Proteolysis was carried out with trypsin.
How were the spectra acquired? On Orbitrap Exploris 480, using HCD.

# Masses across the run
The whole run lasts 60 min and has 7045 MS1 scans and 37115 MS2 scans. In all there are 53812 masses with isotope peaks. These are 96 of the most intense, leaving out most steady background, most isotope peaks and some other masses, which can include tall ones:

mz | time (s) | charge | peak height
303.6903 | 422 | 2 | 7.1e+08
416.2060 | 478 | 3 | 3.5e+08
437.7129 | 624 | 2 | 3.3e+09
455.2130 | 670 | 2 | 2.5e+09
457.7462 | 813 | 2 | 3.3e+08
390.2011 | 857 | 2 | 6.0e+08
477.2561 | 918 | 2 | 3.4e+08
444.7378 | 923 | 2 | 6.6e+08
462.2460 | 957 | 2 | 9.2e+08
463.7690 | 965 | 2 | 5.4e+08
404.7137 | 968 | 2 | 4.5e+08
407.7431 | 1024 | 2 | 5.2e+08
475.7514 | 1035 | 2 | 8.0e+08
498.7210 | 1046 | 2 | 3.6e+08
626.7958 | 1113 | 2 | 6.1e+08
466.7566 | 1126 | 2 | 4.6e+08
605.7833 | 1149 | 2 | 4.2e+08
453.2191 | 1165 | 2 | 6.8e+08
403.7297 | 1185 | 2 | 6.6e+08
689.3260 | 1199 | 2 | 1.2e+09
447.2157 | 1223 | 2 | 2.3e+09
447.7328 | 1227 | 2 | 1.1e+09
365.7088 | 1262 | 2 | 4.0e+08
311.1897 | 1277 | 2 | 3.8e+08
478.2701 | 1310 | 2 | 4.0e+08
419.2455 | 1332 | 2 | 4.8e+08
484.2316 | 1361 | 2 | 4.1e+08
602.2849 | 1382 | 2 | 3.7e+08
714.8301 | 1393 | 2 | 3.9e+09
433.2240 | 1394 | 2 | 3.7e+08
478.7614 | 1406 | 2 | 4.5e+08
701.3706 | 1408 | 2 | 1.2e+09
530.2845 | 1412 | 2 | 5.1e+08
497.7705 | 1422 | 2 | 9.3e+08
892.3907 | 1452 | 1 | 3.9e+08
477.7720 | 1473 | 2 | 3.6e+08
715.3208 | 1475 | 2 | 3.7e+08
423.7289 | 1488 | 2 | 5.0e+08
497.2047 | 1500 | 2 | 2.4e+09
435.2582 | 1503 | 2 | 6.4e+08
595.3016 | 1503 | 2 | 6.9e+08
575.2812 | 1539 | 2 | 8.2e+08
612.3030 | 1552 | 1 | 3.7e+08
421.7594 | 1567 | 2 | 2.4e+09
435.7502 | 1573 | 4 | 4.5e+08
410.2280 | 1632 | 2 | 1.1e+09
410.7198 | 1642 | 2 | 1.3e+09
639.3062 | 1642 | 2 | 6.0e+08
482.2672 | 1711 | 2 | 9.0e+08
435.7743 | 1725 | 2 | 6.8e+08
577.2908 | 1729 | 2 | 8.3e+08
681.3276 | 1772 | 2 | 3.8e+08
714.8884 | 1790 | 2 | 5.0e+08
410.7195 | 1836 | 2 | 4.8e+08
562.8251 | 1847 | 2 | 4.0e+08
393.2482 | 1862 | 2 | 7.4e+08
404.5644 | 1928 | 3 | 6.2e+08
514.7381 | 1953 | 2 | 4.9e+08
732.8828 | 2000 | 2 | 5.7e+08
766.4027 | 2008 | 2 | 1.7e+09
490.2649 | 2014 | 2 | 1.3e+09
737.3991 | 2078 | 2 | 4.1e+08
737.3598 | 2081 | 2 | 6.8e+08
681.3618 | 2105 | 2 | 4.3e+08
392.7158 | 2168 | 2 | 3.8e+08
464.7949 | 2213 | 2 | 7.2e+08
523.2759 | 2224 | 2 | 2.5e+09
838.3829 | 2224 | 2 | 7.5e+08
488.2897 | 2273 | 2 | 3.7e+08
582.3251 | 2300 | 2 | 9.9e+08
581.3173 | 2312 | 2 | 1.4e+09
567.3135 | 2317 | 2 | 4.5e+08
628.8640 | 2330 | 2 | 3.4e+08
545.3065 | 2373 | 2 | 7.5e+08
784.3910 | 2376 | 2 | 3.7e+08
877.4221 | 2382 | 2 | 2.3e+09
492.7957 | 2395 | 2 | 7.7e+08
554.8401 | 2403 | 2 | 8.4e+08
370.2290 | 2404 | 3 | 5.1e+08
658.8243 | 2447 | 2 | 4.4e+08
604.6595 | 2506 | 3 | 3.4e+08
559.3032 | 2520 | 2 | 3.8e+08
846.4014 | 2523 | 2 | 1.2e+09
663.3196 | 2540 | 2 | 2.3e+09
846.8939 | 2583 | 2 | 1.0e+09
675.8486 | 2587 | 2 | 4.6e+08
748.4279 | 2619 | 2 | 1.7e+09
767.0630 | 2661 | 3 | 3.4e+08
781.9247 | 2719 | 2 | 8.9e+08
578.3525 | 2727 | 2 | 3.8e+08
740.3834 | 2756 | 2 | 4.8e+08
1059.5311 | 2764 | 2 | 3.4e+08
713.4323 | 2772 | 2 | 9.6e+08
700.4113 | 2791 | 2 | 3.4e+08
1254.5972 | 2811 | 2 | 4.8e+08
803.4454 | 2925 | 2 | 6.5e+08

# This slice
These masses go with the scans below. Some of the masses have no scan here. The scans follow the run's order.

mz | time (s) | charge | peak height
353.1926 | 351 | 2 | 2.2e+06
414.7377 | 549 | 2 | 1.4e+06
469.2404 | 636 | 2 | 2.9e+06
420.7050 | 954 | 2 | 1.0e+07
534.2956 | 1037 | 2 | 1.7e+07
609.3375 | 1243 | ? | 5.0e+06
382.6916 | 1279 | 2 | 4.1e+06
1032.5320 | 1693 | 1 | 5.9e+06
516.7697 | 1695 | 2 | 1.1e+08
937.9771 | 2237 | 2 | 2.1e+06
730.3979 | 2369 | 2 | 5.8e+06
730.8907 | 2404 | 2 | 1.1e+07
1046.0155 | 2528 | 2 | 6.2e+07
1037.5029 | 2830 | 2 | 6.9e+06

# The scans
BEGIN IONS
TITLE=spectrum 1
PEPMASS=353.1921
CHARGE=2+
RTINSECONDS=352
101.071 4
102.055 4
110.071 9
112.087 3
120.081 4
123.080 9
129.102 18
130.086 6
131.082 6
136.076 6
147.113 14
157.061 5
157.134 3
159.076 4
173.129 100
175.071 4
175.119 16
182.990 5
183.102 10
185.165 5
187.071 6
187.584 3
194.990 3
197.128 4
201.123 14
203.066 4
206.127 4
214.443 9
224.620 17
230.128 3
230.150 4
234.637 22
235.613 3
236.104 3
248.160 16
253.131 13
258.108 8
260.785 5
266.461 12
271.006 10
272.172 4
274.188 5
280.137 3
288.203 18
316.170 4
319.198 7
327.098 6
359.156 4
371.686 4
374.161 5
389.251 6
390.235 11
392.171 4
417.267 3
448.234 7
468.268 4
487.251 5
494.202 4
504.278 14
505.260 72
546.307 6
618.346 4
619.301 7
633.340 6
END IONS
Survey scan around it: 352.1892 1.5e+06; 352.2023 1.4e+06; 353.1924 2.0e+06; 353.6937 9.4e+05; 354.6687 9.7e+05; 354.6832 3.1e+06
Assignment: SLDAATK - very strong
Assignments: 129.102 -> y1-H2O | 130.086 -> y1-NH3 | 147.113 -> y1 | 159.076 -> internal DA-CO | 173.129 -> a2 | 187.071 -> internal DA | 201.123 -> b2 | 230.150 -> y2-H2O | 248.160 -> y2 | 253.131 -> y5²⁺ | 258.108 -> internal DAA | 319.198 -> y3 | 359.156 -> internal DAAT | 390.235 -> y4 | 487.251 -> y5-H2O | 505.260 -> y5 | 618.346 -> y6

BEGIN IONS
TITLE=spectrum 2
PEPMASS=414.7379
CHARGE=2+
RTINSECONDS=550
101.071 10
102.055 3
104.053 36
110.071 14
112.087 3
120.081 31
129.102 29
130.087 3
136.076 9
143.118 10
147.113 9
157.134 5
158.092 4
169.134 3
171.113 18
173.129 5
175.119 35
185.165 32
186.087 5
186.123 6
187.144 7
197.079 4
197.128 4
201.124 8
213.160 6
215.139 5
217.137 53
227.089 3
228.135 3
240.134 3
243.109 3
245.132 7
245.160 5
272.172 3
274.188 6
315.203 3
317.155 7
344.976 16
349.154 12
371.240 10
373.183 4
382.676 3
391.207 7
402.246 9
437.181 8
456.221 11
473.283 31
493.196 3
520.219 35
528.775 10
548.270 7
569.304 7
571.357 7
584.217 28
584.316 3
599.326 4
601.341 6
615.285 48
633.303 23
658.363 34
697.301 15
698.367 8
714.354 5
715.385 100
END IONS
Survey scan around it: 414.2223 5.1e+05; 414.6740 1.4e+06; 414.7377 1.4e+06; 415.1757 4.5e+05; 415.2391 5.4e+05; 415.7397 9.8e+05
Assignment: LGGQAQVR - very strong
Assignments: 101.071 -> Imm-Q | 112.087 -> Imm-R-NH3 | 143.118 -> a2 | 158.092 -> y1-NH3 | 171.113 -> b2 | 175.119 -> y1 | 228.135 -> b3 | 243.109 -> internal GGQ | 274.188 -> y2 | 402.246 -> y3 | 473.283 -> y4 | 584.316 -> y5-NH3 | 601.341 -> y5 | 658.363 -> y6 | 715.385 -> y7

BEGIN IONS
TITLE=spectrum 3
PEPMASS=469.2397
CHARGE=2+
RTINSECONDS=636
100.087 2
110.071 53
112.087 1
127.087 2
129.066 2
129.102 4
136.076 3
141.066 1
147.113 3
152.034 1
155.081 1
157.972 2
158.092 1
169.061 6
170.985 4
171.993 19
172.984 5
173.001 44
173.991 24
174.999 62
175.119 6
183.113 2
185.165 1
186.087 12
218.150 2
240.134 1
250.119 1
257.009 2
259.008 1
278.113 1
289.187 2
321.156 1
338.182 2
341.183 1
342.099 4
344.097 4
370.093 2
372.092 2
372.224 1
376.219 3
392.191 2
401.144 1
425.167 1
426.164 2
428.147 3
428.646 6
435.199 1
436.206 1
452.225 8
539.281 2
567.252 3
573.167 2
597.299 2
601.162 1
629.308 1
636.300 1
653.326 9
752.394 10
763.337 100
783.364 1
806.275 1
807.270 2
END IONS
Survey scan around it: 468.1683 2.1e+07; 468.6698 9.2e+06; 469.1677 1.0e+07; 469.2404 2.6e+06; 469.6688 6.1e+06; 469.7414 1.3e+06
Assignment: GQVNYSAAK - strong
Assignments: 129.102 -> y1-H2O | 136.076 -> Imm-Y | 147.113 -> y1 | 158.092 -> a2 | 169.061 -> b2-NH3 | 186.087 -> b2 | 218.150 -> y2 | 289.187 -> y3 | 376.219 -> y4 | 539.281 -> y5 | 636.300 -> y6-NH3 | 653.326 -> y6 | 752.394 -> y7

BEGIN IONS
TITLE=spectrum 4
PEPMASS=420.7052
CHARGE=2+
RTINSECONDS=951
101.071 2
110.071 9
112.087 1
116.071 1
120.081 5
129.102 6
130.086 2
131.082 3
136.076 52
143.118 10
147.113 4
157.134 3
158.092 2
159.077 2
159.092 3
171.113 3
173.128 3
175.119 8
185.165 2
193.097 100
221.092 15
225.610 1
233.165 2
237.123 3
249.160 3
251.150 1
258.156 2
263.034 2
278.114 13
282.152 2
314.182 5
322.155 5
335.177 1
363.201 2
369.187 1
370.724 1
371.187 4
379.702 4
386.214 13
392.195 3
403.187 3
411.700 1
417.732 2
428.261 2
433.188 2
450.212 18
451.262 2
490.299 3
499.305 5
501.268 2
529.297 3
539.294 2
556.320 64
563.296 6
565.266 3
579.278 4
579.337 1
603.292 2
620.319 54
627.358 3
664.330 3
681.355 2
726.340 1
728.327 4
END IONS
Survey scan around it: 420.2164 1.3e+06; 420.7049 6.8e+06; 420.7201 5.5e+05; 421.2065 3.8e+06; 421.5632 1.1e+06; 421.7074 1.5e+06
Assignment: GYGLQM[Oxidation]R - very strong
Assignments: 101.071 -> Imm-Q | 112.087 -> Imm-R-NH3 | 136.076 -> Imm-Y | 143.118 -> internal GL-CO | 158.092 -> y1-NH3 | 171.113 -> internal GL | 175.119 -> y1 | 193.097 -> a2 | 221.092 -> b2 | 258.156 -> y2-CH4SO | 278.114 -> b3 | 282.152 -> y4²⁺ | 322.155 -> y2 | 386.214 -> y3-CH4SO | 392.195 -> y6²⁺ | 411.700 -> precursor-H2O²⁺ | 433.188 -> y3-NH3 | 450.212 -> y3 | 556.320 -> y5-CH4SO | 563.296 -> y4 | 603.292 -> y5-NH3 | 620.319 -> y5

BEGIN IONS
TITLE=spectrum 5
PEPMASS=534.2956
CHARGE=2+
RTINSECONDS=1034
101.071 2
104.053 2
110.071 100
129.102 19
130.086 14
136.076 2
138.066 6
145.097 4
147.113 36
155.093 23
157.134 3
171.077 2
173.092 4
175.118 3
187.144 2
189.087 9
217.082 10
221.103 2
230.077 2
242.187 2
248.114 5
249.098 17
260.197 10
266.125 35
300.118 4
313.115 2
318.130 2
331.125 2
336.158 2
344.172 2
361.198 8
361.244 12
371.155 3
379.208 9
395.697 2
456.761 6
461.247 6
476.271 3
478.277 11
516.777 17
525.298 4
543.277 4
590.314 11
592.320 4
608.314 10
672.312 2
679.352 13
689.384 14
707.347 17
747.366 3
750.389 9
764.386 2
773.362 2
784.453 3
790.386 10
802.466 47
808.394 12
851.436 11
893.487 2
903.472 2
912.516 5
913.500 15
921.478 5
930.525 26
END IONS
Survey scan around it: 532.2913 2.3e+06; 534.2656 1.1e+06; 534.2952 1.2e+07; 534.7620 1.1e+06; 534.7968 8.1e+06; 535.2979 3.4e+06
Assignment: HQLVNDTLK - very strong
Assignments: 101.071 -> Imm-Q | 110.071 -> Imm-H | 129.102 -> y1-H2O | 130.086 -> y1-NH3 | 147.113 -> y1 | 189.087 -> internal DT-CO | 217.082 -> internal DT | 230.077 -> internal ND | 242.187 -> y2-H2O | 248.114 -> b2-H2O | 249.098 -> b2-NH3 | 260.197 -> y2 | 266.125 -> b2 | 313.115 -> internal NDT-H2O | 331.125 -> internal NDT | 361.198 -> b3-H2O | 361.244 -> y3 | 379.208 -> b3 | 395.697 -> b7-H2O²⁺ | 456.761 -> y8-H2O²⁺ | 461.247 -> b8²⁺ | 476.271 -> y4 | 478.277 -> b4 | 590.314 -> y5 | 592.320 -> b5 | 679.352 -> a6 | 689.384 -> y6 | 707.347 -> b6 | 784.453 -> y7-H2O | 790.386 -> b7-H2O | 802.466 -> y7 | 808.394 -> b7 | 893.487 -> a8 | 903.472 -> b8-H2O | 912.516 -> y8-H2O | 913.500 -> y8-NH3 | 921.478 -> b8 | 930.525 -> y8

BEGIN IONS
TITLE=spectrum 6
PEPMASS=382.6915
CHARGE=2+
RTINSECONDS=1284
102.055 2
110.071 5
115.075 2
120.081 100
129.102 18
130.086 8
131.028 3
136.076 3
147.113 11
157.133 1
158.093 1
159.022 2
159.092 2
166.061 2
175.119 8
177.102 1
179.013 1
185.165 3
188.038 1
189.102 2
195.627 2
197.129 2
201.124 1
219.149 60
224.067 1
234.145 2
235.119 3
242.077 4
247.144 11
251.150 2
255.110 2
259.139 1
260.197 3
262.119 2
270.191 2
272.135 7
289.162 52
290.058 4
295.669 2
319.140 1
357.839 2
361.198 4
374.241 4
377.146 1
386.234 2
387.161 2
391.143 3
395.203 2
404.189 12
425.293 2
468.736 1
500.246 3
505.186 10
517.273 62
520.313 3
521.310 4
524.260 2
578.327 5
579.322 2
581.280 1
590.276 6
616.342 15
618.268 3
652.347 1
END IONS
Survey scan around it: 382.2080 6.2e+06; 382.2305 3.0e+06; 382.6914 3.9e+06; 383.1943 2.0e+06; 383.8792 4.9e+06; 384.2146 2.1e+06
Assignment: not identified

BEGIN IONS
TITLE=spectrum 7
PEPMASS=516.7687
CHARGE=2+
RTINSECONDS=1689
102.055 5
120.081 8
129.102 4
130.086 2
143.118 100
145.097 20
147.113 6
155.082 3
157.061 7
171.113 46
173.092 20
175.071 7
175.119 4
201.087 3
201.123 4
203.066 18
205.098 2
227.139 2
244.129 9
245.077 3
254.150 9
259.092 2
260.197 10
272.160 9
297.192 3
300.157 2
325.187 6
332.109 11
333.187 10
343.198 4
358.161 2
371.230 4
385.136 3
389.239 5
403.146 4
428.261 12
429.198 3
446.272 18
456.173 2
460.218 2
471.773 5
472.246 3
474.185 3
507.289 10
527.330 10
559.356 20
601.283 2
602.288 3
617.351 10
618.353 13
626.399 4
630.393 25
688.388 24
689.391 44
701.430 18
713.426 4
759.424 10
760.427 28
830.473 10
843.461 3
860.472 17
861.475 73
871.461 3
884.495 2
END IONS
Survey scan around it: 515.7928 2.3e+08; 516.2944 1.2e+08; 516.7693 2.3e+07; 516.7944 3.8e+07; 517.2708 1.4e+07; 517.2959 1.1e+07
Assignment: SDEAALLSAR - very strong
Assignments: 102.055 -> Imm-E | 175.071 -> a2 | 175.119 -> y1 | 203.066 -> b2 | 332.109 -> b3 | 333.187 -> y3 | 385.136 -> b4-H2O | 403.146 -> b4 | 428.261 -> y4-H2O | 446.272 -> y4 | 456.173 -> b5-H2O | 474.185 -> b5 | 559.356 -> y5 | 630.393 -> y6 | 701.430 -> y7 | 830.473 -> y8
Likely co-fragmented peptide: AVTAAVEELK/2 at m/z 515.79, with 147.113 -> y1 | 171.113 -> b2 | 260.197 -> y2 | 272.160 -> b3 | 343.198 -> b4 | 389.239 -> y3 | 617.351 -> y5 | 688.388 -> y6 | 759.424 -> y7 | 860.472 -> y8

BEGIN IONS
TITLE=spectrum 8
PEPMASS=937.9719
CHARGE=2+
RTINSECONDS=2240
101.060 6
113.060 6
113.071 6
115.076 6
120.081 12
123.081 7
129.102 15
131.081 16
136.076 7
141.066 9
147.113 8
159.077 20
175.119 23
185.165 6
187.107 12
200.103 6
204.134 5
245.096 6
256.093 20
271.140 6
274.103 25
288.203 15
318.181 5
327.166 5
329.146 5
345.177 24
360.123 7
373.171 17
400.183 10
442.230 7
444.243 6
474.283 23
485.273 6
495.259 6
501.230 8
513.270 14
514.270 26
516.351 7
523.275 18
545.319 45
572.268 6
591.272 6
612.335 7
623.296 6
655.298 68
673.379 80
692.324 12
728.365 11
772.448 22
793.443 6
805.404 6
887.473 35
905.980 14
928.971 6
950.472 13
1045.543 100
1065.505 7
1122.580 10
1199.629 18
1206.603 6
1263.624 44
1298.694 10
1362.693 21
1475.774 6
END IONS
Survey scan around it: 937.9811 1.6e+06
Assignment: AAGAELVGM[Oxidation]EDLADQIKK - strong
Assignments: 129.102 -> y1-H2O | 147.113 -> y1 | 200.103 -> b3 | 271.140 -> b4 | 400.183 -> b5 | 485.273 -> a6 | 495.259 -> b6-H2O | 513.270 -> b6 | 516.351 -> y4 | 612.335 -> b7 | 905.980 -> precursor-CH4SO²⁺ | 928.971 -> precursor-H2O²⁺ | 1199.629 -> y11-CH4SO | 1206.603 -> y10 | 1263.624 -> y11 | 1298.694 -> y12-CH4SO | 1362.693 -> y12 | 1475.774 -> y13

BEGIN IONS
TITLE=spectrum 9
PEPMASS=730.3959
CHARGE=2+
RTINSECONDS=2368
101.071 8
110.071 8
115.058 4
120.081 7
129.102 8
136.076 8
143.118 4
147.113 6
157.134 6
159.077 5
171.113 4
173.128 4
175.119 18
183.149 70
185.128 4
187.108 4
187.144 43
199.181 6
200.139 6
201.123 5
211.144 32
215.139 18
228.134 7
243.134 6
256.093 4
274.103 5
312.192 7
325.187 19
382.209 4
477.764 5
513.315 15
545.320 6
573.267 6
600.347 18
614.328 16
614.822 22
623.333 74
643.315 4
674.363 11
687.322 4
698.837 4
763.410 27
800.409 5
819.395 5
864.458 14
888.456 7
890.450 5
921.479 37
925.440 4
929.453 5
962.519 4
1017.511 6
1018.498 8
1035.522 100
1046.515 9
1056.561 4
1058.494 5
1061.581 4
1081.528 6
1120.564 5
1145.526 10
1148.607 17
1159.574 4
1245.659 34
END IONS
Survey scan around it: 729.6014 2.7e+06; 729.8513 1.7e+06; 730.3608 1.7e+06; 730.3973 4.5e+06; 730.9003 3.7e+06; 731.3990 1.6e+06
Assignment: TLPINGTYSPLQR - very strong
Assignments: 101.071 -> Imm-Q | 136.076 -> Imm-Y | 159.077 -> internal GT | 175.119 -> y1 | 183.149 -> internal LP-CO | 187.144 -> a2 | 200.139 -> internal IN-CO | 211.144 -> internal LP | 215.139 -> b2 | 228.134 -> internal IN | 312.192 -> b3 | 325.187 -> internal PIN | 382.209 -> y6²⁺ | 513.315 -> y4 | 600.347 -> y5 | 614.328 -> y11-H2O²⁺ | 614.822 -> y11-NH3²⁺ | 623.333 -> y11²⁺ | 763.410 -> y6 | 864.458 -> y7 | 921.479 -> y8 | 1017.511 -> y9-H2O | 1018.498 -> y9-NH3 | 1035.522 -> y9 | 1148.607 -> y10 | 1245.659 -> y11

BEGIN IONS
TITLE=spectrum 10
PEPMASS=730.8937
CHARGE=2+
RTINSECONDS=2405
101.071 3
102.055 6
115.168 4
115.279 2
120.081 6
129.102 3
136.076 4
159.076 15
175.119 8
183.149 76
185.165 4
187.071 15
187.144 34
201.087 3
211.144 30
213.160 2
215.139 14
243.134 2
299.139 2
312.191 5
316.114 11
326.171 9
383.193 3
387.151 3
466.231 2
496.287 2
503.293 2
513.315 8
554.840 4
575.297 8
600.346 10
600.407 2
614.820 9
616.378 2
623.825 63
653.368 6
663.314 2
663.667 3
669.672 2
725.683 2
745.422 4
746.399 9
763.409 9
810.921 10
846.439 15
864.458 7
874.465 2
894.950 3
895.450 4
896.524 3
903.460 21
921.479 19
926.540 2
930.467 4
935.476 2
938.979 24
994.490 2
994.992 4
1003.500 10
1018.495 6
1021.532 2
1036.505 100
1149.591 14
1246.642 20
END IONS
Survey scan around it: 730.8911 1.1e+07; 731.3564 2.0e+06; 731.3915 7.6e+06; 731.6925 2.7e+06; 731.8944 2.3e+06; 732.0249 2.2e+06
Against scan 9, this peptide measures about 1.00 Da heavier. The peaks in common include that scan's b2, b3, y1, y4, y5, y6, y7 and y8. Moved by the same mass, divided by the ion's charge: scan 9's y9 to 1036.505, y10 to 1149.591, y11 to 1246.642, y11²⁺ to 623.825.
Assignment: TLPIN[Deamidated]GTYSPLQR - very strong
Assignments: 101.071 -> Imm-Q | 136.076 -> Imm-Y | 159.076 -> internal GT | 175.119 -> y1 | 183.149 -> internal LP-CO | 187.144 -> a2 | 211.144 -> internal LP | 215.139 -> b2 | 312.191 -> b3 | 326.171 -> internal PIN[Deamidated] | 383.193 -> internal PIN[Deamidated]G | 496.287 -> y4-NH3 | 513.315 -> y4 | 575.297 -> y10²⁺ | 600.346 -> y5 | 614.820 -> y11-H2O²⁺ | 623.825 -> y11²⁺ | 763.409 -> y6 | 846.439 -> y7-H2O | 864.458 -> y7 | 903.460 -> y8-H2O | 921.479 -> y8 | 1018.495 -> y9-H2O | 1036.505 -> y9 | 1149.591 -> y10 | 1246.642 -> y11

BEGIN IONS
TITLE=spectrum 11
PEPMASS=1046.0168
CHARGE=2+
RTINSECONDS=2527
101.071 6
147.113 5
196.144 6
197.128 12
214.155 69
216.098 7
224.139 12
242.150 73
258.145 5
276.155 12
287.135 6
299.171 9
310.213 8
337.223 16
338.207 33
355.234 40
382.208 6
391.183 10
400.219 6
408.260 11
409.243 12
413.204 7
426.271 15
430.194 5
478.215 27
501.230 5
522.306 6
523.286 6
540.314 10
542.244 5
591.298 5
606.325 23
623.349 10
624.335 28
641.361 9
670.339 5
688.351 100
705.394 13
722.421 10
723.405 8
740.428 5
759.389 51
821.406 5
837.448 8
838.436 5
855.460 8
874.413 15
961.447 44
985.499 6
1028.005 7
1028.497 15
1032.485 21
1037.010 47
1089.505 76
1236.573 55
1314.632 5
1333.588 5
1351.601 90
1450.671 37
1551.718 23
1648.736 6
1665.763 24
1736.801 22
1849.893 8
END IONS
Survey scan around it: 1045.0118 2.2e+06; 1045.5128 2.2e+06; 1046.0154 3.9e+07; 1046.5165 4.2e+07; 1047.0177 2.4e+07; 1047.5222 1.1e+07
Assignment: QIIANTVDFGASDAPLSDEK - very strong
Assignments: 101.071 -> a1 | 147.113 -> y1 | 214.155 -> a2 | 216.098 -> internal NT | 224.139 -> b2-H2O | 242.150 -> b2 | 258.145 -> y2-H2O | 276.155 -> y2 | 287.135 -> internal ANT | 299.171 -> internal IAN | 337.223 -> b3-H2O | 338.207 -> b3-NH3 | 355.234 -> b3 | 391.183 -> y3 | 400.219 -> internal IANT | 408.260 -> b4-H2O | 409.243 -> b4-NH3 | 413.204 -> internal PLSD | 426.271 -> b4 | 430.194 -> internal NTVD | 478.215 -> y4 | 522.306 -> b5-H2O | 523.286 -> b5-NH3 | 540.314 -> b5 | 542.244 -> internal PLSDE | 591.298 -> y5 | 623.349 -> b6-H2O | 624.335 -> b6-NH3 | 641.361 -> b6 | 670.339 -> y6-H2O | 688.351 -> y6 | 722.421 -> b7-H2O | 723.405 -> b7-NH3 | 740.428 -> b7 | 759.389 -> y7 | 837.448 -> b8-H2O | 838.436 -> b8-NH3 | 855.460 -> b8 | 874.413 -> y8 | 961.447 -> y9 | 985.499 -> b9-NH3 | 1032.485 -> y10 | 1037.010 -> precursor-H2O²⁺ | 1089.505 -> y11 | 1236.573 -> y12 | 1314.632 -> b13-H2O | 1333.588 -> y13-H2O | 1351.601 -> y13 | 1450.671 -> y14 | 1551.718 -> y15 | 1648.736 -> y16-NH3 | 1665.763 -> y16 | 1736.801 -> y17 | 1849.893 -> y18

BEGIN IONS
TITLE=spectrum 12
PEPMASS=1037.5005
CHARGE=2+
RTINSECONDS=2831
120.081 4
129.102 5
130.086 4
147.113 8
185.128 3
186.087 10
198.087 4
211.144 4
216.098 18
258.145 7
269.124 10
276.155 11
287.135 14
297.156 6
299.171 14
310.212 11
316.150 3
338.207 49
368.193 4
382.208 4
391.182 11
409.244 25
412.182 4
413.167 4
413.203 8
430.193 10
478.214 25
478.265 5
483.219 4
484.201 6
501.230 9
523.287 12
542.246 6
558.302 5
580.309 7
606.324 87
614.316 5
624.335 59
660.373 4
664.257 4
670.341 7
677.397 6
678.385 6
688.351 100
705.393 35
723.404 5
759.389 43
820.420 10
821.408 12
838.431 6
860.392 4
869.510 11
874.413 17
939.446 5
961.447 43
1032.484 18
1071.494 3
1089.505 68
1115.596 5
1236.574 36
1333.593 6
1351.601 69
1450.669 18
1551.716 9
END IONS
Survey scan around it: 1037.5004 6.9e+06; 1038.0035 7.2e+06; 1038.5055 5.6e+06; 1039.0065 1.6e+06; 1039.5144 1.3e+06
Compared with scan 11, this peptide measures about 17.03 Da lighter. The peaks in common include that scan's y8, y9, y10, y11, y12, y13, y14 and y15. Shifted by that mass: that scan's b3 to 338.207, b4 to 409.244, b5 to 523.287, b6 to 624.335, b7 to 723.404.
Assignment: [Gln->pyro-Glu]-QIIANTVDFGASDAPLSDEK - very strong
Assignments: 120.081 -> Imm-F | 129.102 -> y1-H2O | 130.086 -> y1-NH3 | 147.113 -> y1 | 185.128 -> internal IA | 186.087 -> internal AN | 198.087 -> internal NT-H2O | 211.144 -> internal PL | 216.098 -> internal NT | 258.145 -> y2-H2O | 269.124 -> internal ANT-H2O | 276.155 -> y2 | 287.135 -> internal ANT | 299.171 -> internal IAN | 310.212 -> a3 | 316.150 -> internal TVD | 338.207 -> b3 | 391.182 -> y3 | 409.244 -> b4 | 413.203 -> internal PLSD | 430.193 -> internal NTVD | 478.214 -> y4 | 523.287 -> b5 | 542.246 -> internal PLSDE | 606.324 -> b6-H2O | 624.335 -> b6 | 670.341 -> y6-H2O | 688.351 -> y6 | 705.393 -> b7-H2O | 723.404 -> b7 | 759.389 -> y7 | 820.420 -> b8-H2O | 821.408 -> b8-NH3 | 838.431 -> b8 | 860.392 -> y17-NH3²⁺ | 874.413 -> y8 | 961.447 -> y9 | 1032.484 -> y10 | 1071.494 -> y11-H2O | 1089.505 -> y11 | 1236.574 -> y12 | 1333.593 -> y13-H2O | 1351.601 -> y13 | 1450.669 -> y14 | 1551.716 -> y15

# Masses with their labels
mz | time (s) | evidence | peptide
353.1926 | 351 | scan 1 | SLDAATK
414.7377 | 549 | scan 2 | LGGQAQVR
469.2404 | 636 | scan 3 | GQVNYSAAK
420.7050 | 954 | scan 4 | GYGLQM[Oxidation]R
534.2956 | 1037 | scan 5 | HQLVNDTLK
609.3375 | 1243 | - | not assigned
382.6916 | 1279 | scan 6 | not assigned
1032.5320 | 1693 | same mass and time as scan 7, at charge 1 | SDEAALLSAR
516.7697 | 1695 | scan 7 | SDEAALLSAR
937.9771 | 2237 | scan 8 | AAGAELVGM[Oxidation]EDLADQIKK
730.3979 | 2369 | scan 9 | TLPINGTYSPLQR
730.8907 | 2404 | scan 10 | TLPIN[Deamidated]GTYSPLQR
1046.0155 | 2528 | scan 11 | QIIANTVDFGASDAPLSDEK
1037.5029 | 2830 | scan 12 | [Gln->pyro-Glu]-QIIANTVDFGASDAPLSDEK